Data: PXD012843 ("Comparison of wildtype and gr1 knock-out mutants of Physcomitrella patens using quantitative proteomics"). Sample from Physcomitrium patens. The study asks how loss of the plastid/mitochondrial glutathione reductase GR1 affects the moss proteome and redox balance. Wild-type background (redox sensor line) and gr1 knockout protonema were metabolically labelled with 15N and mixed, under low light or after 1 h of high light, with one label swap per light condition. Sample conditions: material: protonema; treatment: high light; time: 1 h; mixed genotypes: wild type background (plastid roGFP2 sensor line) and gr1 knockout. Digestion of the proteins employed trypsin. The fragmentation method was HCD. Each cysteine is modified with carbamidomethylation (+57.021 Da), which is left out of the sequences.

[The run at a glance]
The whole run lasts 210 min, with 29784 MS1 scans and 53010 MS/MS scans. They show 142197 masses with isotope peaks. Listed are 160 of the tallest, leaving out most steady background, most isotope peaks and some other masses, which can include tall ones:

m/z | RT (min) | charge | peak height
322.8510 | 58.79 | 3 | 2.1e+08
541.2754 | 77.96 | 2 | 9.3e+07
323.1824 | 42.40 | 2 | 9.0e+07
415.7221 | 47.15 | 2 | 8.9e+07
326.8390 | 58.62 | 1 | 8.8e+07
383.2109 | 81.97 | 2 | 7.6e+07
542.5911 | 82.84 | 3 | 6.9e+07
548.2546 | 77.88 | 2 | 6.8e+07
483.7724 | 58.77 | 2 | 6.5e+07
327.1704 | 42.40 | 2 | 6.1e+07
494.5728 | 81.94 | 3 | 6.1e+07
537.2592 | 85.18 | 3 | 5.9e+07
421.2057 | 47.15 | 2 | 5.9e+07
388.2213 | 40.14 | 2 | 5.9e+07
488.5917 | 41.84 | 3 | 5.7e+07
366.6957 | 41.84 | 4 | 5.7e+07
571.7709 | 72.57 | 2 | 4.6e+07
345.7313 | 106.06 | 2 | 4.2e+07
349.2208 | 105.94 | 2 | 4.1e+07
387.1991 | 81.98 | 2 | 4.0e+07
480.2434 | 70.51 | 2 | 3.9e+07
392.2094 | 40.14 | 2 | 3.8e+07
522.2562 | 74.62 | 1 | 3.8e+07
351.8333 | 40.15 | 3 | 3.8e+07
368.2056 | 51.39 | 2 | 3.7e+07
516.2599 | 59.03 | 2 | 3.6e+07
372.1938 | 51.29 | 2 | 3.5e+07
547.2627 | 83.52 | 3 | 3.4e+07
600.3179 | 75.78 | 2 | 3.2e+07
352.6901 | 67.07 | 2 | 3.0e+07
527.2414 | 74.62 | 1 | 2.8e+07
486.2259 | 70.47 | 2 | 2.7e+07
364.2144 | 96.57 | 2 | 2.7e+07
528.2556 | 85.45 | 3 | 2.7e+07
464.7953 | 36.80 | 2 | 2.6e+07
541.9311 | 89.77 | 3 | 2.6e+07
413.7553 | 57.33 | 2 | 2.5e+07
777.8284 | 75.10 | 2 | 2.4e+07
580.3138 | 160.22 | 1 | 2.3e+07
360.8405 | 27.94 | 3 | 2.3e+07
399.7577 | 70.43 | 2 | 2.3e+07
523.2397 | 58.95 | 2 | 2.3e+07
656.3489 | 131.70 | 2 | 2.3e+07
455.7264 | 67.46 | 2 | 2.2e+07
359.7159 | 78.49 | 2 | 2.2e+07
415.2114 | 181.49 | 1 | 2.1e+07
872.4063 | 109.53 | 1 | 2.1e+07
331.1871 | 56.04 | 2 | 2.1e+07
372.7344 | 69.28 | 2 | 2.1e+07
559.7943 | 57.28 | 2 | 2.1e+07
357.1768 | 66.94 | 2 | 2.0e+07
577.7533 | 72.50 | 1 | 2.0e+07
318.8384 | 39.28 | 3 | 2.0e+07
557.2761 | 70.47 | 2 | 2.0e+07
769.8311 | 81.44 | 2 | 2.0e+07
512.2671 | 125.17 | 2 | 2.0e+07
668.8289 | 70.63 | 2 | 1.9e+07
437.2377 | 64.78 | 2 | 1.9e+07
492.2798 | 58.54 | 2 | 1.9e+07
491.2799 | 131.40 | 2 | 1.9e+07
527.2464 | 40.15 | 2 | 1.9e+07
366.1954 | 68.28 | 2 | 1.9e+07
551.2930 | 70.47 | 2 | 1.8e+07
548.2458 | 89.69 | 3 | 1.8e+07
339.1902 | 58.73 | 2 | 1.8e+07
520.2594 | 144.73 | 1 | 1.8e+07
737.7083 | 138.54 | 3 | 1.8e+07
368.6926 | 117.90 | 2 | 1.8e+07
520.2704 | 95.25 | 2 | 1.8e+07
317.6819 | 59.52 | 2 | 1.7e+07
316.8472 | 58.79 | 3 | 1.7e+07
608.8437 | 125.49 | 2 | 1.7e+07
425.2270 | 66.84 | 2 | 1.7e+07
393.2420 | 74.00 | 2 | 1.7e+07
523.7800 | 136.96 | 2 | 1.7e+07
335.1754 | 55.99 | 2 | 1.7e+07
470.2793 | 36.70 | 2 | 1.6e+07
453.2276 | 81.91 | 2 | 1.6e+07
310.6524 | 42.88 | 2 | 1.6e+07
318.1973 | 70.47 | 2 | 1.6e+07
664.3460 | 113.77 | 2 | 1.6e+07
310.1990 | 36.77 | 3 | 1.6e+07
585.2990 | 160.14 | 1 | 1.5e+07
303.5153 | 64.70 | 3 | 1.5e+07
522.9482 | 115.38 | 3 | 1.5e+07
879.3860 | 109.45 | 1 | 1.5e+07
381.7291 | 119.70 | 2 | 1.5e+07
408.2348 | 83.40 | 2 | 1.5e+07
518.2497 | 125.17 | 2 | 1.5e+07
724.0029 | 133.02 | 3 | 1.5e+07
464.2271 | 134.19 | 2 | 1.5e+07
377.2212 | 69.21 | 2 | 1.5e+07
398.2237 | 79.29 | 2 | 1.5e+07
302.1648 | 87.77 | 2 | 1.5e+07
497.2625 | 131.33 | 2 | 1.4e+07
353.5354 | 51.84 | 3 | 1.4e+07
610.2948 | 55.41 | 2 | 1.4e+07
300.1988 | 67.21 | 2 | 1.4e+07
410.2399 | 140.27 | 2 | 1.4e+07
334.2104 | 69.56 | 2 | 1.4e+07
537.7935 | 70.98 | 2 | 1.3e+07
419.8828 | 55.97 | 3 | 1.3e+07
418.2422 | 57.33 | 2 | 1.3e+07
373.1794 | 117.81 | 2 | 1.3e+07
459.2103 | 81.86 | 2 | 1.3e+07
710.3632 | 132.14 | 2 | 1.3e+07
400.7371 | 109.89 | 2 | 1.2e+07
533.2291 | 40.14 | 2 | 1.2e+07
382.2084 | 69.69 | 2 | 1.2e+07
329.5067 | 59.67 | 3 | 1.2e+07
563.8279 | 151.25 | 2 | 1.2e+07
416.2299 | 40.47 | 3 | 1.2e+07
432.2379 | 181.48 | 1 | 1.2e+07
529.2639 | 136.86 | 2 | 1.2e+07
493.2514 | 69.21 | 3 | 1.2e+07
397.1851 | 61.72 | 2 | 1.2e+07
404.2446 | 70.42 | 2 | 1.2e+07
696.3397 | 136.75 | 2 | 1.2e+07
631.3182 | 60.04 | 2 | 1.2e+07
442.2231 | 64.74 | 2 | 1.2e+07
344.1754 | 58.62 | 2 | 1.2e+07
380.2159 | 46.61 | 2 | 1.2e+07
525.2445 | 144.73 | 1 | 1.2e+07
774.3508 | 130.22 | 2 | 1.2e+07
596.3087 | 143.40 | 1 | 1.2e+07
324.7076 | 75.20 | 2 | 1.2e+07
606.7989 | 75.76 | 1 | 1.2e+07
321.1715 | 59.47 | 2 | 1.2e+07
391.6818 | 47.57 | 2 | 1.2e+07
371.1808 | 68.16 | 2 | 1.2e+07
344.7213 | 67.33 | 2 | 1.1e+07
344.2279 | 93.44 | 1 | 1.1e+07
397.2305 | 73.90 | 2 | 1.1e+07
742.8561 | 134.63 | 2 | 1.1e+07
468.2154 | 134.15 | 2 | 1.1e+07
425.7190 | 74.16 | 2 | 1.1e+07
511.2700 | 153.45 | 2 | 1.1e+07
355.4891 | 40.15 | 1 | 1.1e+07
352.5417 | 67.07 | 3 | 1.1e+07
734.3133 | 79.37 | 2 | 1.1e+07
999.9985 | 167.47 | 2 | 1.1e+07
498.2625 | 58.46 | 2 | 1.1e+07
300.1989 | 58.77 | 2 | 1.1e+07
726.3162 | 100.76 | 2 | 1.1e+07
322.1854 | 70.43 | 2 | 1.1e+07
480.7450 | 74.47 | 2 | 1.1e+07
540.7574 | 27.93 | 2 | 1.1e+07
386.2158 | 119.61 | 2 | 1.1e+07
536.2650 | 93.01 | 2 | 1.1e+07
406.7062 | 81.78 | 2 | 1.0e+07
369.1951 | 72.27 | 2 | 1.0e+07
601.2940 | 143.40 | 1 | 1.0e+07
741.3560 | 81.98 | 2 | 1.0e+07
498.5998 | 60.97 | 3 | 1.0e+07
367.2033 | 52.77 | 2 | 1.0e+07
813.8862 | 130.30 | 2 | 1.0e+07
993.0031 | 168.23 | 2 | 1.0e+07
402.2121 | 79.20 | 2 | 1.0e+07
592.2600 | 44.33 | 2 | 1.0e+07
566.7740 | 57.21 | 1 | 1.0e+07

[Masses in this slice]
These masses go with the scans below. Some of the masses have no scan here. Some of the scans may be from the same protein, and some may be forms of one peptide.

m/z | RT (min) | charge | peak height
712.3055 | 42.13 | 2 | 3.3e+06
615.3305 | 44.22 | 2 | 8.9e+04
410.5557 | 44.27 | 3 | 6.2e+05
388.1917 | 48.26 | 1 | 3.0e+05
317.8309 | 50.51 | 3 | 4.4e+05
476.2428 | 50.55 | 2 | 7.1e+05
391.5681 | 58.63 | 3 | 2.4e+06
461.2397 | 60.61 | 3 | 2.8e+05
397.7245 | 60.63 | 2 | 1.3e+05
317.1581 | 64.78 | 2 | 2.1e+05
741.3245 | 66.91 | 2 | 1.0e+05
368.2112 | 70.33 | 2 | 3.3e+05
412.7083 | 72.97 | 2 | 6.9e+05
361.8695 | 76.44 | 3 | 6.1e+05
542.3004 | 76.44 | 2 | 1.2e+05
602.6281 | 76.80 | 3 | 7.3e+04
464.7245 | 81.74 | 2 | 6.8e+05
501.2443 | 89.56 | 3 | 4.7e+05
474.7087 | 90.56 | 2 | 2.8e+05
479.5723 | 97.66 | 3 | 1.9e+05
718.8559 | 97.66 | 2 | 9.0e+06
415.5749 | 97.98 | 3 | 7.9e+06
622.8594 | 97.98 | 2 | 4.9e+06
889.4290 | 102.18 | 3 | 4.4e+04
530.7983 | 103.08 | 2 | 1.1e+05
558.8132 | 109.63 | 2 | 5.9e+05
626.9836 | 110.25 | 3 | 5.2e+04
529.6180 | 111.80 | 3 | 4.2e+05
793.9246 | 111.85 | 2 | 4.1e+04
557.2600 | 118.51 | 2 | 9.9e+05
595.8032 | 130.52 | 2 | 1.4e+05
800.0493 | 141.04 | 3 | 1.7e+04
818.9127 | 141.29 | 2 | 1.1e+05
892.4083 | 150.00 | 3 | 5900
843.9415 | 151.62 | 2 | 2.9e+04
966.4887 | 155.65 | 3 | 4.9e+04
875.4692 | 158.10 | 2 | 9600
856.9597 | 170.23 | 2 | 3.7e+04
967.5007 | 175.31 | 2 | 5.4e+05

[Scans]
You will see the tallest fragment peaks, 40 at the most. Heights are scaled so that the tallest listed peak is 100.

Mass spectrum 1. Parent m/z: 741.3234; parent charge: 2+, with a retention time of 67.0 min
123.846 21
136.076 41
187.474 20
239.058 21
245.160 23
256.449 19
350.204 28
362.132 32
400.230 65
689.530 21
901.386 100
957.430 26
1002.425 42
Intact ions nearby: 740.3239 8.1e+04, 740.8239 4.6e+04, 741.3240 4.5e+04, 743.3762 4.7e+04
Interpreted peaks:
y3 +PQR: 400.230
y7: 901.386
y8 +T: 1002.425
b3-H2O: 362.132
imm(Y): 136.076
ID: YSEVTPCEDPQR selected as M+1 [90%]

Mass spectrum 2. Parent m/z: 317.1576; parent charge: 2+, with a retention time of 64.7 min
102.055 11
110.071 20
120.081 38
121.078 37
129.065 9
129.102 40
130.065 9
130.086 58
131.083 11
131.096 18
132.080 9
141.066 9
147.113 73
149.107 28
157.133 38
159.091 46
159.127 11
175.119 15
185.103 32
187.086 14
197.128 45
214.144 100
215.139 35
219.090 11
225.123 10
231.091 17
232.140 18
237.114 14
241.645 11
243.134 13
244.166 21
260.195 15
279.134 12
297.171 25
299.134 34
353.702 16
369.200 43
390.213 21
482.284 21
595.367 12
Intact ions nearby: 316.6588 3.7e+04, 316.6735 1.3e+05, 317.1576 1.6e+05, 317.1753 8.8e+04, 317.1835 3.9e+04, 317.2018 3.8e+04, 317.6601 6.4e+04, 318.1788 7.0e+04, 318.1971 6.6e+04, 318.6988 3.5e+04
Interpreted peaks: no ion series assigned
ID: unassigned

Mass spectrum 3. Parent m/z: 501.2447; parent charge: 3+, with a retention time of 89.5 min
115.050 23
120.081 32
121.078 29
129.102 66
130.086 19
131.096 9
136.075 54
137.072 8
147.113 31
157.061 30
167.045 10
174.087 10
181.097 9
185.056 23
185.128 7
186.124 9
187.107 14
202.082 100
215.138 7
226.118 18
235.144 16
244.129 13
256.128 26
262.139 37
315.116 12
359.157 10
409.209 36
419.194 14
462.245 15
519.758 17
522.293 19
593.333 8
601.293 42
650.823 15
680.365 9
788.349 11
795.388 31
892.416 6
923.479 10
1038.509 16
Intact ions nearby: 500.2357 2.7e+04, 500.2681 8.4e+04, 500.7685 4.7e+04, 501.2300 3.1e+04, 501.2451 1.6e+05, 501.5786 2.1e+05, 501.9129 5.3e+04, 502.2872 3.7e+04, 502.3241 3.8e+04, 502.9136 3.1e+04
Interpreted peaks:
y1 +K: 147.113
y2 +D: 262.139
y3 +F: 409.209
y4 +L: 522.293
y5 +A: 593.333
y6 +S: 680.365
y7 +D: 795.388
y8 +K: 923.479
y8^2+: 462.245
y9 +D: 1038.509
y9^2+: 519.758
y10^2+ +Y: 601.293
y11^2+ +V: 650.823
b2 +SN: 202.082
y1-H2O: 129.102
y1-NH3: 130.086
y2-H2O: 244.129
b2-NH3: 185.056
a2: 174.087
AL internal: 185.128
DKD internal: 359.157
imm(F): 120.081
imm(Y): 136.075
ID: SNVYDKDSALFDK [99%]

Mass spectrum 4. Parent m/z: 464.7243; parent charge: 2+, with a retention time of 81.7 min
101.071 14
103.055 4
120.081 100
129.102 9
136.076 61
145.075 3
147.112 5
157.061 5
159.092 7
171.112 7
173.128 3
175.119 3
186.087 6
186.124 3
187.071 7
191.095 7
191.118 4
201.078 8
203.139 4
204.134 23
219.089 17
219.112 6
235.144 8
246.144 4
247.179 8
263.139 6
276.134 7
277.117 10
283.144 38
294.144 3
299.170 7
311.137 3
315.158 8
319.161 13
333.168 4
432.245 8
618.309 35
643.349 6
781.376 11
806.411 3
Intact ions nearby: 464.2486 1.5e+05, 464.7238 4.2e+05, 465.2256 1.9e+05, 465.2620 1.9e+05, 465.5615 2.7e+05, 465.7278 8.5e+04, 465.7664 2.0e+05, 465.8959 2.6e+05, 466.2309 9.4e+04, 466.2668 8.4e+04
Interpreted peaks:
y1 +K: 147.112
y2 +G: 204.134
y3 +D: 319.161
y4 +L: 432.245
y6 +GE: 618.309
y7 +Y: 781.376
b2 +FY: 311.137
y1-H2O: 129.102
y2-H2O: 186.124
a2: 283.144
GE internal: 187.071
imm(F): 120.081
imm(Y): 136.076
ID: FYGELDGK [99%]

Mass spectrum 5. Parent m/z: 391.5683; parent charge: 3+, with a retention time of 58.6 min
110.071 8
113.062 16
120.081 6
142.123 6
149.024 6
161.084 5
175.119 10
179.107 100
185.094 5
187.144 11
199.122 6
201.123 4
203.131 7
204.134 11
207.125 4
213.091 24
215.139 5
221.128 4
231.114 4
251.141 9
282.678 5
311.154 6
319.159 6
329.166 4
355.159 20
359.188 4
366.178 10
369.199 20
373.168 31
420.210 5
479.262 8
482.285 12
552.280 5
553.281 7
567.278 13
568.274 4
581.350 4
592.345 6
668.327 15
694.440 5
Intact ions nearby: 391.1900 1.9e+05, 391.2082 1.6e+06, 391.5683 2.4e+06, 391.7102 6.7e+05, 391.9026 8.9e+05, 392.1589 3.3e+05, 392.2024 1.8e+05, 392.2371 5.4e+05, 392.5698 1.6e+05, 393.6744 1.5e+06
Interpreted peaks:
y1 +R: 175.119
y3 +GH: 369.199
y4 +I: 482.285
y5 +V: 581.350
y6 +I: 694.440
b3 +VEH: 366.178
b4 +I: 479.262
b5 +I: 592.345
a2: 201.123
imm(H): 110.071
ID: VEHIIVIGHR [99%]

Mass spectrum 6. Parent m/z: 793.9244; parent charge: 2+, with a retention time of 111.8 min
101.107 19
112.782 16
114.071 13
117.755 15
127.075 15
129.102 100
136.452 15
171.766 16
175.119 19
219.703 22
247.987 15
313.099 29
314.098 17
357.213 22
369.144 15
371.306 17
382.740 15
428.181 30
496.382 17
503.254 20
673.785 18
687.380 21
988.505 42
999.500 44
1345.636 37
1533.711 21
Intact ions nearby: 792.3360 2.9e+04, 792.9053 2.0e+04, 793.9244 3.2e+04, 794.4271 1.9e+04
Interpreted peaks:
y1 +R: 175.119
y4 +QEA: 503.254
y6 +AL: 687.380
y9 +SDV: 988.505
b3 +KID: 357.213
a1: 101.107
ID: KIDLESDVALQEAR [90%]

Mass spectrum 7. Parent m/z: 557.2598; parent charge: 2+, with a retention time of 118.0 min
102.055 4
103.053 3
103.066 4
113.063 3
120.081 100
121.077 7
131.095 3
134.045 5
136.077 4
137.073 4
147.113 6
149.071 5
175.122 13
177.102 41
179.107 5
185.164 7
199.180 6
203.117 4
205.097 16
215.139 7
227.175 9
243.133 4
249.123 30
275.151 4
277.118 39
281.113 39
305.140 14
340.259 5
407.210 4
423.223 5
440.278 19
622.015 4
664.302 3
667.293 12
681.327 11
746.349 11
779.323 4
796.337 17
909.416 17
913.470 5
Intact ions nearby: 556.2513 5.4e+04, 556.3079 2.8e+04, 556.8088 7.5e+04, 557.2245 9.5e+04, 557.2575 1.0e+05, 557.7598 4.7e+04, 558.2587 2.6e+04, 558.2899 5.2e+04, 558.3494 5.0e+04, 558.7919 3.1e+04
Interpreted peaks:
y1 +K: 147.113
y3 +FE: 423.223
y5 +ED: 667.293
y6 +E: 796.337
y7 +I: 909.416
b2 +GF: 205.097
a2: 177.102
IE-CO internal: 215.139
IE internal: 243.133
FE-CO internal: 249.123
FE internal: 277.118
imm(E): 102.055
imm(F): 120.081
ID: GFIEEDFEK [98%]

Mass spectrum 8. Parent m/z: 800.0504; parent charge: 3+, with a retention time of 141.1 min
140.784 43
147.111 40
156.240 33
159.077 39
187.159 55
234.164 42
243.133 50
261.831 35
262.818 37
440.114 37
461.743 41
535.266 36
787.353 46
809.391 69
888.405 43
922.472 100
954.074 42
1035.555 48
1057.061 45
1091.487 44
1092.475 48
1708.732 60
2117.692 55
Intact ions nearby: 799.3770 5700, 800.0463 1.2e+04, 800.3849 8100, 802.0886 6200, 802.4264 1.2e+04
Interpreted peaks:
y1 +K: 147.111
y7: 787.353
y8 +T: 888.405
b2 +GT: 159.077
b7: 809.391
b8 +L: 922.472
b8^2+: 461.743
b9 +L: 1035.555
ID: GTRPYSFLLEEDTTGYGAYEK selected as M+1 [90%]

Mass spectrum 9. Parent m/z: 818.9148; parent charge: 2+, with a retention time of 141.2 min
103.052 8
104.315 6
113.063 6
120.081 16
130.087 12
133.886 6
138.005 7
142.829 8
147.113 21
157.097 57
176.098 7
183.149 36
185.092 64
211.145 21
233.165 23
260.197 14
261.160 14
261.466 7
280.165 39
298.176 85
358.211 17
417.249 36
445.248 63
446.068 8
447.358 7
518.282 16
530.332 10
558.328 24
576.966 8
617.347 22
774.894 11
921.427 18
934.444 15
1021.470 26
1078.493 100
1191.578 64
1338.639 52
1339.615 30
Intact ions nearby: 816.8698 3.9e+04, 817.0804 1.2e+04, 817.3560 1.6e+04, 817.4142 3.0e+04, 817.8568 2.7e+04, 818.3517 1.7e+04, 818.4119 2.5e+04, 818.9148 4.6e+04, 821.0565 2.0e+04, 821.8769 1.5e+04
Interpreted peaks: no ion series assigned
ID: unidentified

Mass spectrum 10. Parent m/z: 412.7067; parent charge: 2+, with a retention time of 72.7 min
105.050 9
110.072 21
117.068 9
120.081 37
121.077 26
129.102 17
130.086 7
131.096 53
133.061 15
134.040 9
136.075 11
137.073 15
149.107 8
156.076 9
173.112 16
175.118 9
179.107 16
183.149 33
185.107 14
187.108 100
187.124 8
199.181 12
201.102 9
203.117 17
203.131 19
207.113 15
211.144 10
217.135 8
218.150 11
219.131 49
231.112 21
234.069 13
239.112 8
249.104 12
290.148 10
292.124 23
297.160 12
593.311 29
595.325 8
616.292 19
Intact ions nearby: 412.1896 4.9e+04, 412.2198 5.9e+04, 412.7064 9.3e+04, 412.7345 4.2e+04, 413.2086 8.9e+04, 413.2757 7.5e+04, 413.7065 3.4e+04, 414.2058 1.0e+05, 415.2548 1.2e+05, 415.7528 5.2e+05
Interpreted peaks: no ion series assigned
ID: unidentified

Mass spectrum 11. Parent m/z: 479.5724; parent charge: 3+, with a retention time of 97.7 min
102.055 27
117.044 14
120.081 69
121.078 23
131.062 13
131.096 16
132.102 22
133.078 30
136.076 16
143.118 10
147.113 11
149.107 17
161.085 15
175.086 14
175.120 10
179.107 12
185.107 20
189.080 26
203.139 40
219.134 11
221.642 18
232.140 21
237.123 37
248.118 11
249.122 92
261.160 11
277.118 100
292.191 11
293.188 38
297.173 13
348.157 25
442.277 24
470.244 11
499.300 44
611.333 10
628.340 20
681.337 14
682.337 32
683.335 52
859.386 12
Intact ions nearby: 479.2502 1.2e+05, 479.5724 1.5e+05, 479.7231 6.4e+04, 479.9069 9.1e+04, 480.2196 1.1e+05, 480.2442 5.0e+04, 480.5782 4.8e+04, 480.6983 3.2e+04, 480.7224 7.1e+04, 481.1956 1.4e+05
Interpreted peaks:
y1 +R: 175.120
y2 +G: 232.140
y4 +PI: 442.277
y4^2+: 221.642
y5 +G: 499.300
y6 +E: 628.340
a2: 237.123
imm(E): 102.055
imm(Y): 136.076
ID: TYLSGESAEGPIGR [90%]

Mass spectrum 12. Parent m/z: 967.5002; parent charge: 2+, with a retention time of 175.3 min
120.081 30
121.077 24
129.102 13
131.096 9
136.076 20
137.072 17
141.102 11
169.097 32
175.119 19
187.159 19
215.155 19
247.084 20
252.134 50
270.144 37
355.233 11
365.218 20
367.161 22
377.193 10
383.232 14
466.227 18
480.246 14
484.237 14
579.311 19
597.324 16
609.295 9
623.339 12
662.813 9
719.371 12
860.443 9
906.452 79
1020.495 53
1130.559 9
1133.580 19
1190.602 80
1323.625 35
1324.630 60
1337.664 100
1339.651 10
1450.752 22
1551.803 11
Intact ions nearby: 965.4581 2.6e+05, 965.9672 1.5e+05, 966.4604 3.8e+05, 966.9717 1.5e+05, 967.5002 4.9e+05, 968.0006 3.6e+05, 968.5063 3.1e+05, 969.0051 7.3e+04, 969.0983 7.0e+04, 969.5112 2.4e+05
Interpreted peaks:
y1 +R: 175.119
y5: 623.339
y8 +PGE: 906.452
y9 +N: 1020.495
y10 +L: 1133.580
y11 +G: 1190.602
y12 +F: 1337.664
y13 +I: 1450.752
y14 +T: 1551.803
y16^2+ +PA: 860.443
b5: 484.237
b6 +I: 597.324
b5-H2O: 466.227
b6-H2O: 579.311
PA-CO internal: 141.102
PA internal: 169.097
PAT-H2O internal: 252.134
PAT internal: 270.144
PATI internal: 383.232
imm(F): 120.081
ID: VDPATIFGLNPGEAFMVR [99%]

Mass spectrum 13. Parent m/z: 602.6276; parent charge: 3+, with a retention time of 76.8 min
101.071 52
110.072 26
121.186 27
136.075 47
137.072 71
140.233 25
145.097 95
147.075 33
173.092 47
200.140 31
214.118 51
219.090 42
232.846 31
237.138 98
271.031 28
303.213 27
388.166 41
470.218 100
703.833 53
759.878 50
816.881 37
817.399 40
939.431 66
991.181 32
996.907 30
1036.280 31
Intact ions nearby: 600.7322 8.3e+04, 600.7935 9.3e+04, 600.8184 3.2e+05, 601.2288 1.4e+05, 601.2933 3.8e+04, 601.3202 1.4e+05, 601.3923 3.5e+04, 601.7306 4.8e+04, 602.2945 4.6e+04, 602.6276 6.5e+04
Interpreted peaks: no ion series assigned
ID: unassigned

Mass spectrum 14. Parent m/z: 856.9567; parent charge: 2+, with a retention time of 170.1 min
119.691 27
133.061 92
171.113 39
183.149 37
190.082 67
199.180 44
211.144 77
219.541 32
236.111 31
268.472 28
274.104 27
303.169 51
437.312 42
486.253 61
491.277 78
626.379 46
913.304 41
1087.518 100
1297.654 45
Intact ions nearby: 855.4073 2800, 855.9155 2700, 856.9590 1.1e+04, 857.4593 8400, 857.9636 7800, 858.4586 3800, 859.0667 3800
Interpreted peaks:
y1 +N: 133.061
y2 +G: 190.082
y3 +I: 303.169
y6 +PIL: 626.379
b5: 486.253
b11: 1087.518
b13 +PI: 1297.654
IG internal: 171.113
PI-CO internal: 183.149
PI internal: 211.144
GDT internal: 274.104
PILI internal: 437.312
ID: VGDTIISSNEAPILIGN [90%]

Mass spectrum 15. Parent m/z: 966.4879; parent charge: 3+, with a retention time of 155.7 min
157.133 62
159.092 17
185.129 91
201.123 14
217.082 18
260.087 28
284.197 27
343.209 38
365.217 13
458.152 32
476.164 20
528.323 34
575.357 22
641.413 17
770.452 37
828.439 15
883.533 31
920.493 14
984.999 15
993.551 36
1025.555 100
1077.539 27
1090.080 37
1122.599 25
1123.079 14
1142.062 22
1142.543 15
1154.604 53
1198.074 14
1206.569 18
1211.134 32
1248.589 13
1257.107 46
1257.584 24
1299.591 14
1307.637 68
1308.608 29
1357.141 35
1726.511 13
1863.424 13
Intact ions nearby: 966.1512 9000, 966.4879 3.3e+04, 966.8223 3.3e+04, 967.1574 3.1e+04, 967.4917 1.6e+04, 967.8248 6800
Interpreted peaks:
y3 +PAR: 343.209
y5 +GK: 528.323
y6 +I: 641.413
y7 +E: 770.452
y8 +L: 883.533
y17^2+: 984.999
y19^2+ +GQ: 1077.539
y20^2+ +E: 1142.062
y22^2+ +TE: 1257.107
y23^2+ +T: 1307.637
b2 +AL: 185.129
b3 +V: 284.197
y21-NH3^2+: 1198.074
y22-NH3^2+: 1248.589
a2: 157.133
VT internal: 201.123
imm(W): 159.092
ID: ALVTTEEGQGSHDFIENWLEIGKPAR [90%]

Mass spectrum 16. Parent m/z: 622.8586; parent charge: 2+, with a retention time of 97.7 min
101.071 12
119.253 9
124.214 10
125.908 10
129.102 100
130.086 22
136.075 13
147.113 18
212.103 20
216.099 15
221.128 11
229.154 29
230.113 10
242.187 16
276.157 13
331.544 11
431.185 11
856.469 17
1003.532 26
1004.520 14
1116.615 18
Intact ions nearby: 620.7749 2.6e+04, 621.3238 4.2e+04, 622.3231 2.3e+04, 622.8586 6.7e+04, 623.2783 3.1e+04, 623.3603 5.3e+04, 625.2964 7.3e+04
Interpreted peaks:
y1 +K: 147.113
y2 +E: 276.157
y9: 1003.532
y10 +L: 1116.615
b2 +KL: 242.187
b8: 856.469
y1-H2O: 129.102
y1-NH3: 130.086
ID: KLEETIAALEK [99%]

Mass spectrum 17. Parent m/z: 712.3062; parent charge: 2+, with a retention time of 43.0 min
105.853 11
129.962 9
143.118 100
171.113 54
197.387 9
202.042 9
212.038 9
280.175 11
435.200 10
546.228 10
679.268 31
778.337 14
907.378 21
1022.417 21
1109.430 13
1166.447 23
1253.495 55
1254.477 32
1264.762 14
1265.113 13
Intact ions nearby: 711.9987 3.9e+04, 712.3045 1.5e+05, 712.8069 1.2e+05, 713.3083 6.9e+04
Interpreted peaks:
y3 +QCK: 435.200
y5 +DE: 679.268
y6 +V: 778.337
y7 +E: 907.378
y8 +D: 1022.417
y9 +S: 1109.430
y10 +G: 1166.447
y11 +S: 1253.495
b2 +AV: 171.113
y4-H2O: 546.228
a2: 143.118
ID: AVSGSDEVDEQCK [99%]

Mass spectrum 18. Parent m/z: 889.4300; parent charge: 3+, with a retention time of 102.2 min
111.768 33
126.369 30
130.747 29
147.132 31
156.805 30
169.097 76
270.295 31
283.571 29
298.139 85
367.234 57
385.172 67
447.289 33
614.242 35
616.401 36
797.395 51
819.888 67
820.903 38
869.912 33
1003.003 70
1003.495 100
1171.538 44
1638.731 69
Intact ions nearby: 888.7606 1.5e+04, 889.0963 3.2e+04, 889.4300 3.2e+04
Interpreted peaks:
y11: 1171.538
y16: 1638.731
y16^2+: 819.888
y20^2+: 1003.003
PAE internal: 298.139
PAVV internal: 367.234
PAES internal: 385.172
ID: SSTPAESPAVVPVAEAPSHTPTSDSDK selected as M+2 [60%]

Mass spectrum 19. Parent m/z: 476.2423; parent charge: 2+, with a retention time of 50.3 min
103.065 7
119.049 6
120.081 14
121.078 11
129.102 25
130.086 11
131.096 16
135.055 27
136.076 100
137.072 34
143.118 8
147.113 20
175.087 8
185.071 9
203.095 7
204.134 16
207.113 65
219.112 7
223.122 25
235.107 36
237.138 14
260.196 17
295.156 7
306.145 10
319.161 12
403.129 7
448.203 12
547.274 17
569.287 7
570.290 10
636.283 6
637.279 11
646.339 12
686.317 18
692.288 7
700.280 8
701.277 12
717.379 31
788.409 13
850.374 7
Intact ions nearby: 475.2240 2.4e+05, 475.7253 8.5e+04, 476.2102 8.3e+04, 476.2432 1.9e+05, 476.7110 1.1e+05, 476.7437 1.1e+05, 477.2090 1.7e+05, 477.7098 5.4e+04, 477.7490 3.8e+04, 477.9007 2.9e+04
Interpreted peaks:
y1 +K: 147.113
y2 +G: 204.134
y3 +D: 319.161
y4 +E: 448.203
y5 +V: 547.274
y6 +V: 646.339
y7 +A: 717.379
y8 +A: 788.409
b2 +YA: 235.107
b3 +A: 306.145
y1-H2O: 129.102
y1-NH3: 130.086
a2: 207.113
imm(Y): 136.076
ID: YAAVVEDGK [99%]

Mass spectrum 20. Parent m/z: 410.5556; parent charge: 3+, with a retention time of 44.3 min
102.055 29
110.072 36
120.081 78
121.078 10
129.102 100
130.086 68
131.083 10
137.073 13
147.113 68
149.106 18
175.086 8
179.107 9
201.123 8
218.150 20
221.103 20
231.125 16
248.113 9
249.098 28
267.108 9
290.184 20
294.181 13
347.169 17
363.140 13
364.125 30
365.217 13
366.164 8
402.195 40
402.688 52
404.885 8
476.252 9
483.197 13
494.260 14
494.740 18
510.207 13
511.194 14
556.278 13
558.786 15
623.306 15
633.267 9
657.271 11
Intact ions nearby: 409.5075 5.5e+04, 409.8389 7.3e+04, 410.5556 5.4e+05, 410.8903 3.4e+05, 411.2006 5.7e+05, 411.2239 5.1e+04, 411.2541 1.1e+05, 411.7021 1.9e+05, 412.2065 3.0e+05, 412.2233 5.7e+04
Interpreted peaks:
y1 +K: 147.113
y2 +A: 218.150
y3 +F: 365.217
y4 +E: 494.260
y5 +E: 623.306
y8^2+ +HEV: 494.740
y9^2+ +K: 558.786
y1-H2O: 129.102
y1-NH3: 130.086
y2-NH3: 201.123
y4-H2O: 476.252
prec-NH3^3+: 404.885
HE-H2O internal: 249.098
HE internal: 267.108
imm(E): 102.055
imm(H): 110.072
imm(F): 120.081
ID: LKHEVEEFAK [99%]

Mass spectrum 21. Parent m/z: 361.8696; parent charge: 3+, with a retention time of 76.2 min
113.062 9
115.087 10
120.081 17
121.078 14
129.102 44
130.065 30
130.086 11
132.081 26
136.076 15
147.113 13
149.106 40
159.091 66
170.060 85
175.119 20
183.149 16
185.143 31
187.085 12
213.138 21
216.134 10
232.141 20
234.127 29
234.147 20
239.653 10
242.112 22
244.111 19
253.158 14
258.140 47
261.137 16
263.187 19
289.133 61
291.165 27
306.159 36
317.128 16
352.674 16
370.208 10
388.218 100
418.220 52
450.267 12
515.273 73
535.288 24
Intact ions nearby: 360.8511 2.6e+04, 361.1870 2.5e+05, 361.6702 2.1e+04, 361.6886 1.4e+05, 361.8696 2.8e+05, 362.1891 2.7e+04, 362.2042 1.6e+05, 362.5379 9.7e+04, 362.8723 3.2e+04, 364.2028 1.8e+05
Interpreted peaks:
y1 +R: 175.119
y2 +G: 232.141
y3 +W: 418.220
y4 +P: 515.273
b4-H2O: 450.267
imm(W): 159.091
ID: EKPLTPWGR [98%]

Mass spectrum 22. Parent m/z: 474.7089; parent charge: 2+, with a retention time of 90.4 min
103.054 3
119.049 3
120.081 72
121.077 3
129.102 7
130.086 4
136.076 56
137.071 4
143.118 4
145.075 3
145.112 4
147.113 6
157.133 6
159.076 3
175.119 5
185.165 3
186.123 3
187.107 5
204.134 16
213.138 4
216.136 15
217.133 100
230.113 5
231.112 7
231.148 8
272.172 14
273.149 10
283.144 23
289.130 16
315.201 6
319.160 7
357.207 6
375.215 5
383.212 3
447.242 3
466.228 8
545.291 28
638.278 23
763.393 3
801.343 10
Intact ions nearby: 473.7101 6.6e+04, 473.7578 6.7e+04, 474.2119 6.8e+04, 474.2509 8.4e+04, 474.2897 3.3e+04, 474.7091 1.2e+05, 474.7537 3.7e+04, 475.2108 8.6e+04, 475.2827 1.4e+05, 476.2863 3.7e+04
Interpreted peaks:
y1 +K: 147.113
y2 +G: 204.134
y3 +D: 319.160
y4 +F: 466.228
y6 +GD: 638.278
y7 +Y: 801.343
y1-H2O: 129.102
y1-NH3: 130.086
y2-H2O: 186.123
y2-NH3: 187.107
a2: 283.144
imm(F): 120.081
imm(Y): 136.076
ID: FYGDFDGK [99%]

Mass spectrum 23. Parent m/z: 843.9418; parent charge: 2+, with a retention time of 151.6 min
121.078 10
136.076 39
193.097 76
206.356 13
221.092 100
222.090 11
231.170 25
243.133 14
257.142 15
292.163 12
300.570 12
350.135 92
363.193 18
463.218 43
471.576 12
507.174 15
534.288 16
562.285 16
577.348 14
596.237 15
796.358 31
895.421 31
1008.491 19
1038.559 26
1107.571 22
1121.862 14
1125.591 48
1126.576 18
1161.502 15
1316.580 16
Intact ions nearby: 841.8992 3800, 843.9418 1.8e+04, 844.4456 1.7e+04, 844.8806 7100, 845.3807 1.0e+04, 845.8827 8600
Interpreted peaks:
y2 +LV: 231.170
y10: 1038.559
y11 +S: 1125.591
b2 +GY: 221.092
b3 +E: 350.135
b4 +L: 463.218
b5 +V: 562.285
y11-H2O: 1107.571
a2: 193.097
a5: 534.288
EL internal: 243.133
imm(Y): 136.076
ID: GYELVSGGTENHLVLV [90%]

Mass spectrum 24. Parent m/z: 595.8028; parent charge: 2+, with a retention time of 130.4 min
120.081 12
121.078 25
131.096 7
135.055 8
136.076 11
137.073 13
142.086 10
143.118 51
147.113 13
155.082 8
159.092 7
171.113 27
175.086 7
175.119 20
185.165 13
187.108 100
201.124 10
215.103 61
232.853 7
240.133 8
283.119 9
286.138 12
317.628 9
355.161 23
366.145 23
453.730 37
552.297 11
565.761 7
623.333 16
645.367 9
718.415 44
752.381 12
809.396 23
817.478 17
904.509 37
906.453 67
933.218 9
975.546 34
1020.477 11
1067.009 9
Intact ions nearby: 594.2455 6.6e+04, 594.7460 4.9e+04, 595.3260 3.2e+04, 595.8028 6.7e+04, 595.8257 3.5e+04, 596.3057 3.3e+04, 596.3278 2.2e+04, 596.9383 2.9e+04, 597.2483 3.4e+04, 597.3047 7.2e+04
Compared with scan 12, the neutral mass is about 743.39 Da lighter. Recurring here: that scan's y1, y5 and y8.
Interpreted peaks:
y1 +R: 175.119
y4 +FMV: 552.297
y5 +A: 623.333
y6 +E: 752.381
y7 +G: 809.396
y8 +P: 906.453
y8^2+: 453.730
b2 +GL: 171.113
a2: 143.118
PGEA internal: 355.161
imm(F): 120.081
ID: GLNPGEAFMVR [99%]

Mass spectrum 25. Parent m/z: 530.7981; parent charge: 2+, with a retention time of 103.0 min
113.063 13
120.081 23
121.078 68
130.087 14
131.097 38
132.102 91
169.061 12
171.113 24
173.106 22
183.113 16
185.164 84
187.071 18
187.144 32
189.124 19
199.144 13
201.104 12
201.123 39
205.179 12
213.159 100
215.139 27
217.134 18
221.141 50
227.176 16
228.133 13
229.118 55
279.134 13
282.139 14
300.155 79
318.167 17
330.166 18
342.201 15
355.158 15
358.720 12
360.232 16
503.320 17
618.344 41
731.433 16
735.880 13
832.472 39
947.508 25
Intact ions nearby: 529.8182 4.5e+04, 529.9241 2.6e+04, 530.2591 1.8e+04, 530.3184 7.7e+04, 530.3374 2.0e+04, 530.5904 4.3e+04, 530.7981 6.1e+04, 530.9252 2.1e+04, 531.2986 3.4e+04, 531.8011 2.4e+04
Interpreted peaks:
y5: 503.320
y6 +D: 618.344
y7 +I: 731.433
y8 +T: 832.472
y9 +D: 947.508
b2 +LD: 229.118
b3 +T: 330.166
y1-NH3: 130.087
a2: 201.123
ID: LDTIDGSIVK [99%]

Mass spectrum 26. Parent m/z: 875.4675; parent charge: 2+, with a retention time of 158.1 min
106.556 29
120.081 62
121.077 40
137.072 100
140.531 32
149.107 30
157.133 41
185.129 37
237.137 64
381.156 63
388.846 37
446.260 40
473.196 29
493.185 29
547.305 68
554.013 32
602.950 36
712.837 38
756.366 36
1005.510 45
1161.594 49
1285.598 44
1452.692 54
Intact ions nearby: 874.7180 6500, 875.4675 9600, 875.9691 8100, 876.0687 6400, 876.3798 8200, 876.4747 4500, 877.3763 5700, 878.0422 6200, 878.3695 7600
Interpreted peaks:
y4: 446.260
y5 +T: 547.305
y9: 1005.510
y11 +GV: 1161.594
b2 +AL: 185.129
a2: 157.133
imm(F): 120.081
ID: ALLGSFGVELTDTPTTK [90%]

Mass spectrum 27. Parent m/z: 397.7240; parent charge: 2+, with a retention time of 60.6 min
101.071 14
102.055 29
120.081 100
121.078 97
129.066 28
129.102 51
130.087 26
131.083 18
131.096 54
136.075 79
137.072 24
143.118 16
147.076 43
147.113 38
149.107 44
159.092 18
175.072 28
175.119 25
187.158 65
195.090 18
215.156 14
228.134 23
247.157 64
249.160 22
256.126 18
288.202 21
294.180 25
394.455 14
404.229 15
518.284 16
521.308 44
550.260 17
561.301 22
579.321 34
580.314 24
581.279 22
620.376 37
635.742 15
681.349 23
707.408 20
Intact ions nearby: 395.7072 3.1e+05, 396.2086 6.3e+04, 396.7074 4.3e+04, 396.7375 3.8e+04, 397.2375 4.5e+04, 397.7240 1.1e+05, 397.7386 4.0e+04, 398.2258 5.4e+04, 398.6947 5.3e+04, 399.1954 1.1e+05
Interpreted peaks:
y1 +K: 147.113
y2 +F: 294.180
y4 +VQ: 521.308
y5 +V: 620.376
y6 +S: 707.408
b2 +SS: 175.072
y1-H2O: 129.102
y1-NH3: 130.087
y3-H2O: 404.229
b3-H2O: 256.126
a2: 147.076
imm(Q): 101.071
imm(F): 120.081
ID: SSVVQFK [98%]

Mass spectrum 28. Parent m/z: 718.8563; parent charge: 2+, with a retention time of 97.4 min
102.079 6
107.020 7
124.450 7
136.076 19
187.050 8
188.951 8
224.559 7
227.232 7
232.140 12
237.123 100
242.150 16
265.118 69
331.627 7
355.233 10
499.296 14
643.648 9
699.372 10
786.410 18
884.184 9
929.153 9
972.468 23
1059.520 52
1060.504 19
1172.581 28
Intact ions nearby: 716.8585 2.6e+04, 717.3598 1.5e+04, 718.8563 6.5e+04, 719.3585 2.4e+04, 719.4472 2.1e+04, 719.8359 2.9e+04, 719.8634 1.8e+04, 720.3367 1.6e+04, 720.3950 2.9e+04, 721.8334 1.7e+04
Interpreted peaks:
y2 +GR: 232.140
y5 +GPI: 499.296
y7 +AE: 699.372
y8 +S: 786.410
y10 +GE: 972.468
y11 +S: 1059.520
y12 +L: 1172.581
b2 +TY: 265.118
a2: 237.123
imm(Y): 136.076
ID: TYLSGESAEGPIGR [99%]

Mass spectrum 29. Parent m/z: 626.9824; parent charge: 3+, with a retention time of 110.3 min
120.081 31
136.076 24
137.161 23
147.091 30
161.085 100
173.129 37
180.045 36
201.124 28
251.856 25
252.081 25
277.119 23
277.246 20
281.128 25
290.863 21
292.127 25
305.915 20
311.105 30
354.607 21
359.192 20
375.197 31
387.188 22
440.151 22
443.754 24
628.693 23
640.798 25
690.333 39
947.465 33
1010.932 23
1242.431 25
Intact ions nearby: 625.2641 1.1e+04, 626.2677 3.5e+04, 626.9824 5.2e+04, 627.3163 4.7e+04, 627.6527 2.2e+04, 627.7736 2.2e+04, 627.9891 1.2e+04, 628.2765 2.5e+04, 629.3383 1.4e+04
Interpreted peaks:
y8: 947.465
y11^2+ +GFE: 640.798
y12^2+ +V: 690.333
b2 +LS: 201.124
b4 +DA: 387.188
y3-H2O: 359.192
a2: 173.129
imm(F): 120.081
ID: LSDAIVGFEPSKEEETK [90%]

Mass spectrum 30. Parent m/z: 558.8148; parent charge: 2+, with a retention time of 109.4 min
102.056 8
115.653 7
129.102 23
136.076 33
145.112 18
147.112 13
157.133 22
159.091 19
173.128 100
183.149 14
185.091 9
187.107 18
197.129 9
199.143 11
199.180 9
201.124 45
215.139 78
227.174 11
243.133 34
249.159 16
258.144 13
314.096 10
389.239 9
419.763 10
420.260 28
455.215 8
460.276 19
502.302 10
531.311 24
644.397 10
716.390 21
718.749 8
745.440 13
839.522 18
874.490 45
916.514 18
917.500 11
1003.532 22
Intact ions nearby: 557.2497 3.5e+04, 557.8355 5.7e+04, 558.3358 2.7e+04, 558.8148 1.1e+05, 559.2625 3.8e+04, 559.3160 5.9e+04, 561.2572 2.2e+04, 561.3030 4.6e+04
Interpreted peaks:
y1 +K: 147.112
y3 +LE: 389.239
y4 +A: 460.276
y5 +A: 531.311
y6 +I: 644.397
y7 +T: 745.440
y8 +E: 874.490
y9 +E: 1003.532
b2 +LE: 243.133
y1-H2O: 129.102
y2-H2O: 258.144
b4-H2O: 455.215
a2: 215.139
imm(E): 102.056
ID: LEETIAALEK [90%]

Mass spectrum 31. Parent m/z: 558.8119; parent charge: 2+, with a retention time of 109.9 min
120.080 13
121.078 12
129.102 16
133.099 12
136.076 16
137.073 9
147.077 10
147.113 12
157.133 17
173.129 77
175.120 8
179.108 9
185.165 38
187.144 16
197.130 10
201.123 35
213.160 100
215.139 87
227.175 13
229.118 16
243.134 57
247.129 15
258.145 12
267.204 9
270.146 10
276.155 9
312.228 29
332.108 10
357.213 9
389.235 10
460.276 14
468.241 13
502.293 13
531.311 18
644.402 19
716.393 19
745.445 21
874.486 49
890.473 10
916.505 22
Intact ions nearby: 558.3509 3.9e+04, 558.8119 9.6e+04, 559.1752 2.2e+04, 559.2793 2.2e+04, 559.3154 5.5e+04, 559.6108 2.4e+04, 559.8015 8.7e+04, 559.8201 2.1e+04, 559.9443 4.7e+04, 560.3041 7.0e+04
The same precursor as scan 30 and at about the same time. The peaks in common include that scan's b2, y1, y3, y4, y5, y6, y7 and y8.
Interpreted peaks:
y1 +K: 147.113
y2 +E: 276.155
y3 +L: 389.235
y4 +A: 460.276
y5 +A: 531.311
y6 +I: 644.402
y7 +T: 745.445
y8 +E: 874.486
b2 +LE: 243.134
y1-H2O: 129.102
y2-H2O: 258.145
a2: 215.139
TIAA internal: 357.213
ID: LEETIAALEK [99%]

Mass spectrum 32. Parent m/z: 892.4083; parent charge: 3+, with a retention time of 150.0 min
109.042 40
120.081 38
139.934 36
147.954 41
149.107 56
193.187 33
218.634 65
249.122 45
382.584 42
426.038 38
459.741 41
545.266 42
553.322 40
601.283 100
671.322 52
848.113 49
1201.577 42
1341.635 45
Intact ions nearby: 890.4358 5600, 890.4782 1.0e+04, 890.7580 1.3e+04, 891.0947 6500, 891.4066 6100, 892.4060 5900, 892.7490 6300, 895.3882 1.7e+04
Interpreted peaks: no ion series assigned
ID: none found

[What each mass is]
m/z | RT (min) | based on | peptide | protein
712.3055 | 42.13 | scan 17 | AVSGSDEVDEQCK | Carbonic anhydrase (A0A7I4BP56)
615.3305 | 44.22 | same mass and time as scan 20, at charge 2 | LKHEVEEFAK | Serine hydroxymethyltransferase (A0A2K1L9Z2)
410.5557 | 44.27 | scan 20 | LKHEVEEFAK | Serine hydroxymethyltransferase (A0A2K1L9Z2)
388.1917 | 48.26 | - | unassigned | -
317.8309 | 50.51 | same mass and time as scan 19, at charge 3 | YAAVVEDGK | Glutaredoxin-dependent peroxiredoxin (A9RW02)
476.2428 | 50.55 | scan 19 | YAAVVEDGK | Glutaredoxin-dependent peroxiredoxin (A9RW02)
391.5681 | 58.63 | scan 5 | VEHIIVIGHR | Carbonic anhydrase (A0A7I4BP56)
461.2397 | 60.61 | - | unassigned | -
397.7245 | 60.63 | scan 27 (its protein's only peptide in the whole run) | SSVVQFK | Tubby C-terminal domain-containing protein (A9T2I3) (rests on one peptide)
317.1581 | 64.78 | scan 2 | unassigned | -
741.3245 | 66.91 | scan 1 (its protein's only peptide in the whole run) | YSEVTPCEDPQR selected as M+1 | Methyltransferase (A0A7I4BQJ2) (rests on one peptide)
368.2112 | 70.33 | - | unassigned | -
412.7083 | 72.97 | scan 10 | unassigned | -
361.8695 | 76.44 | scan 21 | EKPLTPWGR | rpl2
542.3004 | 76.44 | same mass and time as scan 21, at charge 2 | EKPLTPWGR | rpl2
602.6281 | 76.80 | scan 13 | unassigned | -
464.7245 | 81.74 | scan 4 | FYGELDGK | PSE1
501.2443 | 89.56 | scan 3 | SNVYDKDSALFDK | Carbonic anhydrase (A0A7I4BP56)
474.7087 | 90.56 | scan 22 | FYGDFDGK | Glutaredoxin-dependent peroxiredoxin (A9RW02)
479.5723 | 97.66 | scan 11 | TYLSGESAEGPIGR | Carbonic anhydrase (A0A7I4BP56)
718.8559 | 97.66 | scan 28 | TYLSGESAEGPIGR | Carbonic anhydrase (A0A7I4BP56)
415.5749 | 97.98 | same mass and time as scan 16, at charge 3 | KLEETIAALEK | Carbonic anhydrase (A0A7I4BP56)
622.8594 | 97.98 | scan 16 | KLEETIAALEK | Carbonic anhydrase (A0A7I4BP56)
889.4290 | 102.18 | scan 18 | SSTPAESPAVVPVAEAPSHTPTSDSDK selected as M+2 (uncertain) | Carbonic anhydrase (A0A7I4BP56), if the peptide is right
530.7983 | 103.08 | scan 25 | LDTIDGSIVK | E1 ubiquitin-activating enzyme (A0A2K1KTW3)
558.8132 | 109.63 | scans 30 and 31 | LEETIAALEK | Carbonic anhydrase (A0A7I4BP56)
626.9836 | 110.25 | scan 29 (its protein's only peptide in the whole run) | LSDAIVGFEPSKEEETK | Protein ROOT HAIR DEFECTIVE 3 homolog (A0A2K1IRP0) (rests on one peptide)
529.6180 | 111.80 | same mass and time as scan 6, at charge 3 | KIDLESDVALQEAR | Glutaredoxin-dependent peroxiredoxin (A9RW02)
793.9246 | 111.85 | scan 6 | KIDLESDVALQEAR | Glutaredoxin-dependent peroxiredoxin (A9RW02)
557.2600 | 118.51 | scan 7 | GFIEEDFEK | a variant or close relative of Serine hydroxymethyltransferase (A0A2K1L9Z2)
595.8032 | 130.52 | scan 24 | GLNPGEAFMVR | Carbonic anhydrase (A0A7I4BP56)
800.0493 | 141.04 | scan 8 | GTRPYSFLLEEDTTGYGAYEK selected as M+1 | a variant or close relative of E1 ubiquitin-activating enzyme (A0A2K1KTW3)
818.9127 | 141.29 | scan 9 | unassigned | -
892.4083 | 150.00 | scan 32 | unassigned | -
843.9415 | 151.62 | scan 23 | GYELVSGGTENHLVLV | Serine hydroxymethyltransferase (A0A2K1L9Z2)
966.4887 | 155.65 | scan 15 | ALVTTEEGQGSHDFIENWLEIGKPAR | Carbonic anhydrase (A0A7I4BP56)
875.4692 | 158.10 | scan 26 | ALLGSFGVELTDTPTTK | PSE1
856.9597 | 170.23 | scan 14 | VGDTIISSNEAPILIGN | rpl2
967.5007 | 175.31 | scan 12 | VDPATIFGLNPGEAFMVR | Carbonic anhydrase (A0A7I4BP56)

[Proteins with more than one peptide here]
- Scans 3, 5, 11, 12, 15, 16, 17, 24, 28, 30 and 31: 9 peptides of Carbonic anhydrase (LOC112286940, A0A7I4BP56). These scans cover residues 68-92, 102-114, 133-150, 181-190, 197-222 and 227-239 of its 297 residues. Scan 18 may belong here too.
- Scans 4 and 26: 2 peptides of Polyunsaturated fatty acid specific elongation enzyme 1 (PSE1, Q8S4Q5). These scans cover residues 7-14 and 21-37 of its 290 residues.
- Scans 6, 19 and 22: 3 peptides of Glutaredoxin-dependent peroxiredoxin (LOC112289125, A9RW02). These scans cover residues 36-49, 135-142 and 165-173 of its 198 residues.
- Scans 7, 20 and 23: 3 peptides of Serine hydroxymethyltransferase (LOC112289599, A0A2K1L9Z2) or of its close relatives.
- Scans 8 and 25: 2 peptides of E1 ubiquitin-activating enzyme (LOC112279994, A0A2K1KTW3) or of its close relatives.
- Scans 14 and 21: 2 peptides of Large ribosomal subunit protein uL2c (rpl2, P60407). These scans cover residues 112-128 and 244-252 of its 277 residues.